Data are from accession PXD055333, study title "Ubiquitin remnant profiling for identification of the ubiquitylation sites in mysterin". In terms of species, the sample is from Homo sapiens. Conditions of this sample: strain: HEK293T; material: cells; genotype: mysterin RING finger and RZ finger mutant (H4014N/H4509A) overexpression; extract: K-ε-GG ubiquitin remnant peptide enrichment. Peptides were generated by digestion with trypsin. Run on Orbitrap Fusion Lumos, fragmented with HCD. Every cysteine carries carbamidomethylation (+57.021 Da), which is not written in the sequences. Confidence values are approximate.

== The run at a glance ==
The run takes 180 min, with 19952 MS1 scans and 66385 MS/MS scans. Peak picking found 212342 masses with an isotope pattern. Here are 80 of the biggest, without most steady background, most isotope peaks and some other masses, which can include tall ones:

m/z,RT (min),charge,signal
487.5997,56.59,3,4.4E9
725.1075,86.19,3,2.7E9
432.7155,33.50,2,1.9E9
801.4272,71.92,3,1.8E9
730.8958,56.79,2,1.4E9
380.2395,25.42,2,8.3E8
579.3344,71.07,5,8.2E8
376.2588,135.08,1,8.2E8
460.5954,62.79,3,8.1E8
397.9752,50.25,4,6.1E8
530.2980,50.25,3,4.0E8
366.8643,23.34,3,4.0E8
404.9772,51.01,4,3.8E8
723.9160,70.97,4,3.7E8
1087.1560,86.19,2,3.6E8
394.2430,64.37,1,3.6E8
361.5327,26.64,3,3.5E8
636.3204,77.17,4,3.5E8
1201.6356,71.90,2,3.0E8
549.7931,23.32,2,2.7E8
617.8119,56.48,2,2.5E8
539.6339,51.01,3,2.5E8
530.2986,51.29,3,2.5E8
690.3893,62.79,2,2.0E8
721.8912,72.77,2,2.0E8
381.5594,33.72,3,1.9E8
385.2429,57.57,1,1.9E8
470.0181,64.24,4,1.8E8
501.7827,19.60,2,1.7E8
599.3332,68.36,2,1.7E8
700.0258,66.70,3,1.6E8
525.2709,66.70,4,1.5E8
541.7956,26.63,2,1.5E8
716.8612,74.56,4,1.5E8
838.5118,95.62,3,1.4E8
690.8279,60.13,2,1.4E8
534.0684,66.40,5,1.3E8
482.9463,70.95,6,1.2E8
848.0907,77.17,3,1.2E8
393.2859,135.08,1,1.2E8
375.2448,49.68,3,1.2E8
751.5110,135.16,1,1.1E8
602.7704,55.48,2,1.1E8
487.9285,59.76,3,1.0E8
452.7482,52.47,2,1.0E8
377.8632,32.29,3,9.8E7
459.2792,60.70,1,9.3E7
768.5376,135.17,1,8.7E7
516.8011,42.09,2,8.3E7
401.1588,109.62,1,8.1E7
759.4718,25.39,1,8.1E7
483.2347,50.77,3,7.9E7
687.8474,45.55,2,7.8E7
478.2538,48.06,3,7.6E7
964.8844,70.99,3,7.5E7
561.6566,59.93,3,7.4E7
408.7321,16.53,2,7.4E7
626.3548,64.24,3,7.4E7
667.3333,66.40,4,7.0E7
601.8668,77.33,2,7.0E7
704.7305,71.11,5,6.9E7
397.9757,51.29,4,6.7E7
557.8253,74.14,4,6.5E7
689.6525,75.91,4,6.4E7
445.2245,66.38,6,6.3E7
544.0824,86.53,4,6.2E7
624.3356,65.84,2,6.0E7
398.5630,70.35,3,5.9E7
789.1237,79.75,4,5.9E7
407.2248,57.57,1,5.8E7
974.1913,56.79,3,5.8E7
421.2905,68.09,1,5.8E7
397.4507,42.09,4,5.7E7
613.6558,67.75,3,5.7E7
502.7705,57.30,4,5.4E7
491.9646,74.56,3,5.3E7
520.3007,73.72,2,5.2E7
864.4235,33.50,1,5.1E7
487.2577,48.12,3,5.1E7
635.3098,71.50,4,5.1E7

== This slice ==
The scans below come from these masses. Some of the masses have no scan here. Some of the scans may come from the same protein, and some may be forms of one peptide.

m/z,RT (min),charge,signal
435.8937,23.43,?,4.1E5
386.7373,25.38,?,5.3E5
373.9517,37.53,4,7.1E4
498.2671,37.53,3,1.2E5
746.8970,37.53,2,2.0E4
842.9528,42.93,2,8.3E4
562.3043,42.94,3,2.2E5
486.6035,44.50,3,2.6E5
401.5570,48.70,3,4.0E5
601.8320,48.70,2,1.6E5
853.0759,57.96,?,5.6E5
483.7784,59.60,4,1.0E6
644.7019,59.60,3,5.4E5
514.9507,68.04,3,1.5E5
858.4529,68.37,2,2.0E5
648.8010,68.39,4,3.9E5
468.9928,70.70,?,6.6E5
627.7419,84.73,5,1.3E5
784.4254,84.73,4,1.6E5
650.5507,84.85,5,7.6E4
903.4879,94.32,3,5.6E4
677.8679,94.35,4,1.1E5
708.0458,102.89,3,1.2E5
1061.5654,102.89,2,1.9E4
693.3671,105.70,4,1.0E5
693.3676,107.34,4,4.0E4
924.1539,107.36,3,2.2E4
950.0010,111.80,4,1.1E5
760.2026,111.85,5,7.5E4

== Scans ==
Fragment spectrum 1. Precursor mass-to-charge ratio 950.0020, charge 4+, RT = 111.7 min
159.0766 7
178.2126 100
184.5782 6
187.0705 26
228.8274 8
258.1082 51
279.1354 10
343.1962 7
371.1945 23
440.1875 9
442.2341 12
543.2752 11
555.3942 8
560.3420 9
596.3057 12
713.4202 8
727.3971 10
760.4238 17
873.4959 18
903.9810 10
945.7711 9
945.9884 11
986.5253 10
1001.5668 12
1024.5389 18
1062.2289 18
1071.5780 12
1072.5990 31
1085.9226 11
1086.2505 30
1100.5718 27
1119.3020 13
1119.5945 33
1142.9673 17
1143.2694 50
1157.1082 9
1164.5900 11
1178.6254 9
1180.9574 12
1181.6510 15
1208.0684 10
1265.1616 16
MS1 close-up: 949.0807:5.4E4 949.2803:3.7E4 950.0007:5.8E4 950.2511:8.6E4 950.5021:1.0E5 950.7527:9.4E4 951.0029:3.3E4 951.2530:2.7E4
What each peak is: 159.0766 is a2; 187.0705 is b2; 258.1082 is b3; 343.1962 is y4-NH3; 371.1945 is b4; 442.2341 is b5; 543.2752 is b6; 560.3420 is y6; 596.3057 is b7-H2O; 727.3971 is b8; 760.4238 is y8; 873.4959 is y9; 1001.5668 is y10; 1071.5780 is y20^2; 1072.5990 is y11; 1164.5900 is y22^2
Suggested sequence: DAALATALGDK[+114.0429]KSLEGDLEDLKDQIAQLEASLAAAK - 0.40; or DAALATALGDKK[+114.0429]SLEGDLEDLKDQIAQLEASLAAAK - 0.35; or DAALATALGDKKSLEGDLEDLK[+114.0429]DQIAQLEASLAAAK - 0.15
Protein: Lamin-B1 (LMNB1, P20700)

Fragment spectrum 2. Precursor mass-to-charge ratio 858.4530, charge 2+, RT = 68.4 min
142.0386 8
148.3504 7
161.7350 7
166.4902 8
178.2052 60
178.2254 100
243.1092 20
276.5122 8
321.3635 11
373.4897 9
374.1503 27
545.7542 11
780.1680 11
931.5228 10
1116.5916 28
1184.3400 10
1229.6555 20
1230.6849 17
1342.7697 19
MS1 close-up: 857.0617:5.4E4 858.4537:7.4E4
What each peak is: 243.1092 is b2; 374.1503 is b3; 1116.5916 is y8; 1342.7697 is y10
Suggested sequence: NQMLIEEEVQK[+114.0429]LK - 0.70; or NQMLIEEEVQKLK[+114.0429] - 0.20
Protein: Ubiquitin carboxyl-terminal hydrolase isozyme L5 (UCHL5, Q9Y5K5)

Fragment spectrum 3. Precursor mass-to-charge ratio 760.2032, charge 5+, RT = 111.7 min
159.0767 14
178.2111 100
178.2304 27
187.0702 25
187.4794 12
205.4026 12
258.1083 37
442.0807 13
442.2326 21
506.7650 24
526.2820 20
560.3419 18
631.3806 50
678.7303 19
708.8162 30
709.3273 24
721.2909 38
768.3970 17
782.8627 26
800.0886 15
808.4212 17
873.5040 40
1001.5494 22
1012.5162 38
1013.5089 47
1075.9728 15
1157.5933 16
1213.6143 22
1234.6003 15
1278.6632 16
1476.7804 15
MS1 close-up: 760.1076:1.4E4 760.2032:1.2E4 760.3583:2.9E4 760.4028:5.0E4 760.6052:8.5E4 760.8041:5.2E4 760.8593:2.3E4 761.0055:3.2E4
What each peak is: 159.0767 is a2; 187.0702 is b2; 258.1083 is b3; 442.2326 is b5; 560.3419 is y6; 631.3806 is y7; 873.5040 is y9; 1001.5494 is y10
Suggested sequence: DAALATALGDK[+114.0429]KSLEGDLEDLKDQIAQLEASLAAAK - 0.20; or DAALATALGDKK[+114.0429]SLEGDLEDLKDQIAQLEASLAAAK - 0.20; or DAALATALGDKKSLEGDLEDLK[+114.0429]DQIAQLEASLAAAK - 0.15
Protein: Lamin-B1 (LMNB1, P20700), if the peptide is right

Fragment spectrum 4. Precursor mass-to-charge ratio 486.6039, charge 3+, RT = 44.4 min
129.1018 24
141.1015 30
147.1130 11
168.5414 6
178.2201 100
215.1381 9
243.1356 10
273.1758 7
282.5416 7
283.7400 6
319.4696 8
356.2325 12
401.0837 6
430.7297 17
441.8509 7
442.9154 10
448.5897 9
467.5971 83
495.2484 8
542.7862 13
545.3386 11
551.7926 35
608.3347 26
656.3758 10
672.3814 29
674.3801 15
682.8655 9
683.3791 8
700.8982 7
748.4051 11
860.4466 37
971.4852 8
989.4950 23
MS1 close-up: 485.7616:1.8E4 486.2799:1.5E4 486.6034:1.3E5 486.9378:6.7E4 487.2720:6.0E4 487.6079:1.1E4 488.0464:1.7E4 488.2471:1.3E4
What each peak is: 129.1018 is y1-H2O; 147.1130 is y1; 273.1758 is y4^2; 356.2325 is b2; 430.7297 is y7^2; 495.2484 is y8^2; 542.7862 is y9-H2O^2; 545.3386 is y4; 551.7926 is y9^2; 608.3347 is y10^2; 656.3758 is y5-H2O; 674.3801 is y5; 860.4466 is y7; 971.4852 is y8-H2O; 989.4950 is y8
Suggested sequence: K[+114.0429]LLEGEEERLK - 0.99
Protein: Lamin-B1 (LMNB1, P20700) (or a close relative)

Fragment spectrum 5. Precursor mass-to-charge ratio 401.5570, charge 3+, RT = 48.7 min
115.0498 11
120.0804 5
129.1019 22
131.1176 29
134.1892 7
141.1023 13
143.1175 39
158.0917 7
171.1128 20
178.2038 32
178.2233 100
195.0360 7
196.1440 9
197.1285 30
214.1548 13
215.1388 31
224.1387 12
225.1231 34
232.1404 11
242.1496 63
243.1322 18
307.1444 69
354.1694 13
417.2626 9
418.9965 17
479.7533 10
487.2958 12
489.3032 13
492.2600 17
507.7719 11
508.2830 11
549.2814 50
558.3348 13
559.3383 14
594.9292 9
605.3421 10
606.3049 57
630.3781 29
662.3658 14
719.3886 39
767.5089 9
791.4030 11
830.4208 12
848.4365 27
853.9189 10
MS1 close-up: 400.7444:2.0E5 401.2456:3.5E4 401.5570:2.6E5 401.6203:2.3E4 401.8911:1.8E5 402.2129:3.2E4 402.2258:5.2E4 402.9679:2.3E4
What each peak is: 129.1019 is y1-H2O; 214.1548 is a2; 224.1387 is b2-H2O; 225.1231 is b2-NH3; 242.1496 is b2; 307.1444 is y2; 549.2814 is y3; 606.3049 is y4; 719.3886 is y5; 830.4208 is y6-H2O; 848.4365 is y6
Suggested sequence: LQIELGK[+114.0429]CK - 0.99
Protein: Lamin-B1 (LMNB1, P20700)

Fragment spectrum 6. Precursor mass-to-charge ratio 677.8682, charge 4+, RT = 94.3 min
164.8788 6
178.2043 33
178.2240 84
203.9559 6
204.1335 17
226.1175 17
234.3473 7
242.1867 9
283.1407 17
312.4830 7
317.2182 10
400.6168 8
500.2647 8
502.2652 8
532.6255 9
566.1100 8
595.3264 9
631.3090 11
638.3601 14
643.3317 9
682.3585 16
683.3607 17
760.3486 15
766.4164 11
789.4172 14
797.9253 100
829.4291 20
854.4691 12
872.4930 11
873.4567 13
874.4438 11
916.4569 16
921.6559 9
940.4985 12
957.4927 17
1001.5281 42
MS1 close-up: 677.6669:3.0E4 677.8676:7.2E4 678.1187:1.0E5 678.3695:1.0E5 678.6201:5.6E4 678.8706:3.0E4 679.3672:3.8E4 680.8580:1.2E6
What each peak is: 204.1335 is y2; 226.1175 is int. PQ; 242.1867 is b2; 283.1407 is int. PGQ; 317.2182 is y3; 502.2652 is int. PQYL; 595.3264 is y5; 631.3090 is int. PQYLE; 638.3601 is int. PGQLK[+114.0429]; 682.3585 is y6; 760.3486 is int. PQYLEE; 766.4164 is int. PGQLK[+114.0429]Q; 789.4172 is y13-NH3^2; 797.9253 is y13^2; 829.4291 is y7; 854.4691 is y14^2; 872.4930 is b7; 957.4927 is y8; 1001.5281 is b8
Suggested sequence: LKPQYLEELPGQLK[+114.0429]QFSMFLGK - 0.90
Protein: Glutathione S-transferase Mu 3 (GSTM3, P21266)

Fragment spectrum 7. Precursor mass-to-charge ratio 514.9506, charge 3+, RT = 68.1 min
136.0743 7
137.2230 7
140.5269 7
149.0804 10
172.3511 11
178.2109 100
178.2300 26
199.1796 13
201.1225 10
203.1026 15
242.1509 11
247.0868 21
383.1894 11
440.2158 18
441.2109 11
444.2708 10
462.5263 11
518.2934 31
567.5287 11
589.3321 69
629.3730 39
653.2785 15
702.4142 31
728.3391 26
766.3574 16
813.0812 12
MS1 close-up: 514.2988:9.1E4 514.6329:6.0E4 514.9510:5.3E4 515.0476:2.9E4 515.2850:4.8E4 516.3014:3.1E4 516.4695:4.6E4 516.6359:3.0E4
What each peak is: 242.1509 is b2; 518.2934 is y3; 589.3321 is y4; 702.4142 is y5; 728.3391 is b6
Suggested sequence: IQELEDLLAK[+114.0429]EK - 0.70; or IQELEDLLAKEK[+114.0429] - 0.20
Protein: Lamin-B1 (LMNB1, P20700)

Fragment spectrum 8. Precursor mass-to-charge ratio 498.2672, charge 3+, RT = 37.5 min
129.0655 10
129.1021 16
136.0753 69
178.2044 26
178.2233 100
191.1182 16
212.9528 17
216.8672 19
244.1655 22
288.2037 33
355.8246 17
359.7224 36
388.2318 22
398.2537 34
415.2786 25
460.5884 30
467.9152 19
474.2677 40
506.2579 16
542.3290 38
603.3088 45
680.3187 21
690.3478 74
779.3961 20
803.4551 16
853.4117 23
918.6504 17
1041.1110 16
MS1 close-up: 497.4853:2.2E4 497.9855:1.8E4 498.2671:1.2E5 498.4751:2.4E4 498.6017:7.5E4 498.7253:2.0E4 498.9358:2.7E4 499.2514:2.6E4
What each peak is: 136.0753 is immonium Y; 191.1182 is b3-NH3^2; 288.2037 is y2; 398.2537 is b3; 474.2677 is y4; 603.3088 is y5; 690.3478 is y6; 803.4551 is b5; 853.4117 is y7
Suggested sequence: RIQK[+114.0429]YSEGEIR - 0.99
Protein: Ubiquitin carboxyl-terminal hydrolase isozyme L5 (UCHL5, Q9Y5K5)

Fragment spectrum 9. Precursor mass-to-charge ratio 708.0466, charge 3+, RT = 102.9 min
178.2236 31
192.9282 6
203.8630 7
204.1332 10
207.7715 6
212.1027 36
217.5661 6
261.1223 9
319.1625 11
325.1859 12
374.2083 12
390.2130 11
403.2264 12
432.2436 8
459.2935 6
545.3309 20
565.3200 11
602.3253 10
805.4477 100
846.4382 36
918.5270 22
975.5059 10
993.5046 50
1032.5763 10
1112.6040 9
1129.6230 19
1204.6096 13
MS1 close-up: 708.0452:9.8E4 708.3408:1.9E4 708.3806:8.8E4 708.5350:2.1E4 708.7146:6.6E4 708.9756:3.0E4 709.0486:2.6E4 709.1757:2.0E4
What each peak is: 204.1332 is y2; 212.1027 is int. PN; 261.1223 is int. PY; 319.1625 is y3; 325.1859 is int. PNL; 374.2083 is int. LPY; 390.2130 is b2; 403.2264 is y7^2; 432.2436 is y4; 545.3309 is y5; 565.3200 is y10^2; 805.4477 is y7; 846.4382 is b6; 918.5270 is y8; 975.5059 is b7-H2O; 993.5046 is b7; 1032.5763 is y9; 1112.6040 is y10-NH3; 1129.6230 is y10; 1204.6096 is b9
Suggested sequence: FK[+114.0429]LDLDFPNLPYLLDGK - 0.99
Protein: Glutathione S-transferase Mu 3 (GSTM3, P21266)

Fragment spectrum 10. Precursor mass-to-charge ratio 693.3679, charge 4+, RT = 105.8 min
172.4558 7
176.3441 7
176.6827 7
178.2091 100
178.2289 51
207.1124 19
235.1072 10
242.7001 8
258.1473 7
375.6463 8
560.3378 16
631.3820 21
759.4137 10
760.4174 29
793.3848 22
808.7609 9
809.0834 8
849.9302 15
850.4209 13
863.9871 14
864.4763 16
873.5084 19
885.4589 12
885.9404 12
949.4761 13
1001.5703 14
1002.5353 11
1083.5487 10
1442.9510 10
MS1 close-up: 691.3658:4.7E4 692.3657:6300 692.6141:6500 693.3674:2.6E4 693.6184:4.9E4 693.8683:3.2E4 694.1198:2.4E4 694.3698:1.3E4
What each peak is: 258.1473 is b5^2; 560.3378 is y6; 631.3820 is y7; 760.4174 is y8; 793.3848 is b13^2; 849.9302 is b14^2; 873.5084 is y9; 885.4589 is b15^2; 949.4761 is b16^2; 1001.5703 is y10
Suggested sequence: KSLEGDLEDLK[+114.0429]DQIAQLEASLAAAK - 0.55; or K[+114.0429]SLEGDLEDLKDQIAQLEASLAAAK - 0.30
Protein: Lamin-B1 (LMNB1, P20700)

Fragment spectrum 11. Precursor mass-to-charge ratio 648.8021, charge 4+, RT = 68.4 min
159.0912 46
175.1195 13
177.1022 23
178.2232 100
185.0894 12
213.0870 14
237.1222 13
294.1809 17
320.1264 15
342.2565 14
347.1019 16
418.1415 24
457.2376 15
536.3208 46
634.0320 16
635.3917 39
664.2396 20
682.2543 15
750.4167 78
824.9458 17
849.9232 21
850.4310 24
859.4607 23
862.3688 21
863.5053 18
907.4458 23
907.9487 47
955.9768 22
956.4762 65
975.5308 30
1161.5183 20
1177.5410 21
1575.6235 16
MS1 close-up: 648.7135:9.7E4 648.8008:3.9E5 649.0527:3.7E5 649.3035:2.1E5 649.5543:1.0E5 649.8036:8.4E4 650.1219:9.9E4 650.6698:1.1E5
What each peak is: 159.0912 is immonium W; 237.1222 is a2; 294.1809 is y2; 347.1019 is int. CGE; 418.1415 is int. CGEA; 536.3208 is y3; 635.3917 is y4; 664.2396 is b6-H2O; 682.2543 is b6; 750.4167 is y5; 849.9232 is y12^2; 850.4310 is y12^2 iso1; 863.5053 is y6; 907.4458 is y13^2; 907.9487 is y13^2 iso1; 955.9768 is y14^2
Suggested sequence: YTCGEAPDYDRSQWLDVK[+114.0429]FK - 0.90
Protein: Glutathione S-transferase Mu 3 (GSTM3, P21266)

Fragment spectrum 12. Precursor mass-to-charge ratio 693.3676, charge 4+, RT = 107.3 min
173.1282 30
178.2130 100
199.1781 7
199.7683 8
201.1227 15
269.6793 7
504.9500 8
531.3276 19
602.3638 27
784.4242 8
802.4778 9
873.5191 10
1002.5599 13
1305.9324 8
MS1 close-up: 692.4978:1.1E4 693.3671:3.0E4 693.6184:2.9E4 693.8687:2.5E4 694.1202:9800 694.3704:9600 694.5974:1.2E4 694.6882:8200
What each peak is: 173.1282 is a2; 201.1227 is b2; 531.3276 is y4; 602.3638 is y5; 802.4778 is y7; 873.5191 is y8; 1002.5599 is y9
Suggested sequence: SLEGDLEDLKDQIAQLEASLAAAK[+114.0429]K - 0.85
Protein: Lamin-B1 (LMNB1, P20700)

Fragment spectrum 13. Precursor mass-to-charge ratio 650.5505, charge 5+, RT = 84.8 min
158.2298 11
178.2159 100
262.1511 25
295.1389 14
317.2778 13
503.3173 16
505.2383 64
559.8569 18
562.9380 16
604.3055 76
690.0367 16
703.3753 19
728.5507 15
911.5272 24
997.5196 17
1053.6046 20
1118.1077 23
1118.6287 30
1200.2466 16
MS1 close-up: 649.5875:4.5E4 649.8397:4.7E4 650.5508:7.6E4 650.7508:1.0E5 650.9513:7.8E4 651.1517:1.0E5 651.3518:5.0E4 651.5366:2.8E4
What each peak is: 262.1511 is y2; 503.3173 is b9^2; 505.2383 is y4; 559.8569 is b10^2; 604.3055 is y5; 703.3753 is y6; 911.5272 is b14^2
Suggested sequence: LKPVHGLIFLFK[+114.0429]WQPGEEPAGSVVQDSR - 0.90
Protein: Ubiquitin carboxyl-terminal hydrolase isozyme L5 (UCHL5, Q9Y5K5)

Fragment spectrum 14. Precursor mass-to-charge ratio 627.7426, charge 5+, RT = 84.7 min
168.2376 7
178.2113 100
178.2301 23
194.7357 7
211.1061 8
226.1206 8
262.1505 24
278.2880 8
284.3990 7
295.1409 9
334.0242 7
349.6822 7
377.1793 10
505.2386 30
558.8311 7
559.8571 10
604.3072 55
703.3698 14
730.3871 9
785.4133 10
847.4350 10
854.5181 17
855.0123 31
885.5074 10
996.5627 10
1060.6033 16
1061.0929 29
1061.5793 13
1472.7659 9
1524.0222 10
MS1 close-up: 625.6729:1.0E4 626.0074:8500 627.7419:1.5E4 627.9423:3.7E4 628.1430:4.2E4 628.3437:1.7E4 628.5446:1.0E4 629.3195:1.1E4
Against scan 13, the neutral mass is about 114.04 Da lighter. Shared peaks include scan 13's b10^2, y2, y4, y5 and y6. Shifted by that mass, divided by the ion's charge: scan 13's b14^2 to 854.5181.
What each peak is: 226.1206 is int. PAG; 262.1505 is y2; 377.1793 is y3; 505.2386 is y4; 559.8571 is b10^2; 604.3072 is y5; 703.3698 is y6; 847.4350 is y8; 854.5181 is b14^2; 855.0123 is b14^2 iso1; 1060.6033 is b18^2
Suggested sequence: LKPVHGLIFLFKWQPGEEPAGSVVQDSR - 0.90
Protein: Ubiquitin carboxyl-terminal hydrolase isozyme L5 (UCHL5, Q9Y5K5)

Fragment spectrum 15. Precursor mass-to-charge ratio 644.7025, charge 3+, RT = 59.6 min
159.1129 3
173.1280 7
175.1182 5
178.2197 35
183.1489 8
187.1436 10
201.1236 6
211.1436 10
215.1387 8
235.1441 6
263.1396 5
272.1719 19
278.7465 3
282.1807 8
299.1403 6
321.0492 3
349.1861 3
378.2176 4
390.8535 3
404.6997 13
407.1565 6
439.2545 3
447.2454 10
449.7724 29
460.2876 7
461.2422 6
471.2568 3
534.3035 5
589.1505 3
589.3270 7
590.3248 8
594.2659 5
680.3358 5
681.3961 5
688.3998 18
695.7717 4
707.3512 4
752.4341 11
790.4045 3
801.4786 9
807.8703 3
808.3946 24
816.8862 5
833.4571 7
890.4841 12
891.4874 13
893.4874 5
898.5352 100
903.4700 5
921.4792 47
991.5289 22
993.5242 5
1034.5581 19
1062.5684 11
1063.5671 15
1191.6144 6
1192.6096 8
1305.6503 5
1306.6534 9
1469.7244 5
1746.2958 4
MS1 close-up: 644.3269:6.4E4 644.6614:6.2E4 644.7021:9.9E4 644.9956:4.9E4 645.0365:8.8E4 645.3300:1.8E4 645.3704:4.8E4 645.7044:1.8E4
What each peak is: 183.1489 is int. IP-CO; 187.1436 is a2; 201.1236 is y2-NH3; 211.1436 is int. IP; 215.1387 is b2; 404.6997 is b7^2; 439.2545 is int. PLVE; 449.7724 is y7^2; 460.2876 is y3; 461.2422 is b8^2; 471.2568 is int. VEK[+114.0429]; 589.3270 is y4; 680.3358 is b6; 681.3961 is int. PLVEK[+114.0429]; 688.3998 is y5; 752.4341 is int. PLVEK[+114.0429]A; 801.4786 is y6; 808.3946 is b7; 893.4874 is b15^2; 898.5352 is y7; 903.4700 is b8-H2O; 921.4792 is b8; 1034.5581 is b9
Suggested sequence: TLAEHQQLIPLVEK[+114.0429]AK - 0.85; or TLAEHQQLIPLVEKAK[+114.0429] - 0.15
Protein: Ubiquitin carboxyl-terminal hydrolase isozyme L5 (UCHL5, Q9Y5K5)

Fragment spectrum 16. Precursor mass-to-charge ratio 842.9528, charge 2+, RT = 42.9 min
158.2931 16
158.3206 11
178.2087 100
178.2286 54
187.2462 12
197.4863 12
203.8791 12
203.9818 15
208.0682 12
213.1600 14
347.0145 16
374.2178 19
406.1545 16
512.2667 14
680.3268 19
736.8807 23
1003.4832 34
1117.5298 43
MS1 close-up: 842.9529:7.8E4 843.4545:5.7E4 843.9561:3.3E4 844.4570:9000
What each peak is: 213.1600 is b2; 374.2178 is y3; 680.3268 is y11^2; 736.8807 is y12^2; 1003.4832 is y9; 1117.5298 is y10
Suggested sequence: VILK[+114.0429]NSQGEEVAQR - 0.90
Protein: Lamin-B1 (LMNB1, P20700)

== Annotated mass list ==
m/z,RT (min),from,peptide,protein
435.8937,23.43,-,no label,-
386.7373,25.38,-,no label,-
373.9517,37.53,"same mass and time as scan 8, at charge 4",RIQK[+114.0429]YSEGEIR,UCHL5
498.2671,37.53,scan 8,RIQK[+114.0429]YSEGEIR,UCHL5
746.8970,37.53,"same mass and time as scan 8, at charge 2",RIQK[+114.0429]YSEGEIR,UCHL5
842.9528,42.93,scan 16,VILK[+114.0429]NSQGEEVAQR,LMNB1
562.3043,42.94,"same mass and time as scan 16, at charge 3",VILK[+114.0429]NSQGEEVAQR,LMNB1
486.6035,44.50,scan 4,K[+114.0429]LLEGEEERLK,LMNB1 (or a close relative)
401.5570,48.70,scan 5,LQIELGK[+114.0429]CK,LMNB1
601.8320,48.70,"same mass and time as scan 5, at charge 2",LQIELGK[+114.0429]CK,LMNB1
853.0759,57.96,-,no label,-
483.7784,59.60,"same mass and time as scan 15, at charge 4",TLAEHQQLIPLVEK[+114.0429]AK (site uncertain),UCHL5
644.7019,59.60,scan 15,TLAEHQQLIPLVEK[+114.0429]AK (site uncertain),UCHL5
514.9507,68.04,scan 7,IQELEDLLAK[+114.0429]EK (site uncertain),LMNB1
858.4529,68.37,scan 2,NQMLIEEEVQK[+114.0429]LK (site uncertain),UCHL5
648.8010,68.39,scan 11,YTCGEAPDYDRSQWLDVK[+114.0429]FK,GSTM3
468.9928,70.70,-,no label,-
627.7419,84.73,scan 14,LKPVHGLIFLFKWQPGEEPAGSVVQDSR,UCHL5
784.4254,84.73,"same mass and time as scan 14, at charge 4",LKPVHGLIFLFKWQPGEEPAGSVVQDSR,UCHL5
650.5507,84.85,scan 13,LKPVHGLIFLFK[+114.0429]WQPGEEPAGSVVQDSR,UCHL5
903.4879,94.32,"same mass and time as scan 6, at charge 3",LKPQYLEELPGQLK[+114.0429]QFSMFLGK,GSTM3
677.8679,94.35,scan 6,LKPQYLEELPGQLK[+114.0429]QFSMFLGK,GSTM3
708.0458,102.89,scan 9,FK[+114.0429]LDLDFPNLPYLLDGK,GSTM3
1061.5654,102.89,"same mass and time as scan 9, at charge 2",FK[+114.0429]LDLDFPNLPYLLDGK,GSTM3
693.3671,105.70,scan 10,KSLEGDLEDLK[+114.0429]DQIAQLEASLAAAK (site uncertain),LMNB1
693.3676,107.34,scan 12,SLEGDLEDLKDQIAQLEASLAAAK[+114.0429]K,LMNB1
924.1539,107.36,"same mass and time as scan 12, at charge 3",SLEGDLEDLKDQIAQLEASLAAAK[+114.0429]K,LMNB1
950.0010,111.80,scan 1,DAALATALGDK[+114.0429]KSLEGDLEDLKDQIAQLEASLAAAK (site uncertain),LMNB1
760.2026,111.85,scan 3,DAALATALGDK[+114.0429]KSLEGDLEDLKDQIAQLEASLAAAK (only a guess),"LMNB1, if the peptide is right"

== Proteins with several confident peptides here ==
- Scans 1, 4, 5, 7, 10, 12 and 16: 7 peptides of Lamin-B1 (LMNB1, P20700). These scans cover residues 103-111, 146-182, 321-332, 379-389 and 529-542 of its 586 residues. 1 of the peptides could also come from a close relative. Scan 3 may belong here too.
- Scans 2, 8, 13, 14 and 15: 4 peptides of Ubiquitin carboxyl-terminal hydrolase isozyme L5 (UCHL5, Q9Y5K5). These scans cover residues 46-73, 207-217, 267-279 and 302-317 of its 329 residues.
- Scans 6, 9 and 11: 3 peptides of Glutathione S-transferase Mu 3 (GSTM3, P21266). These scans cover residues 37-71 and 127-148 of its 225 residues.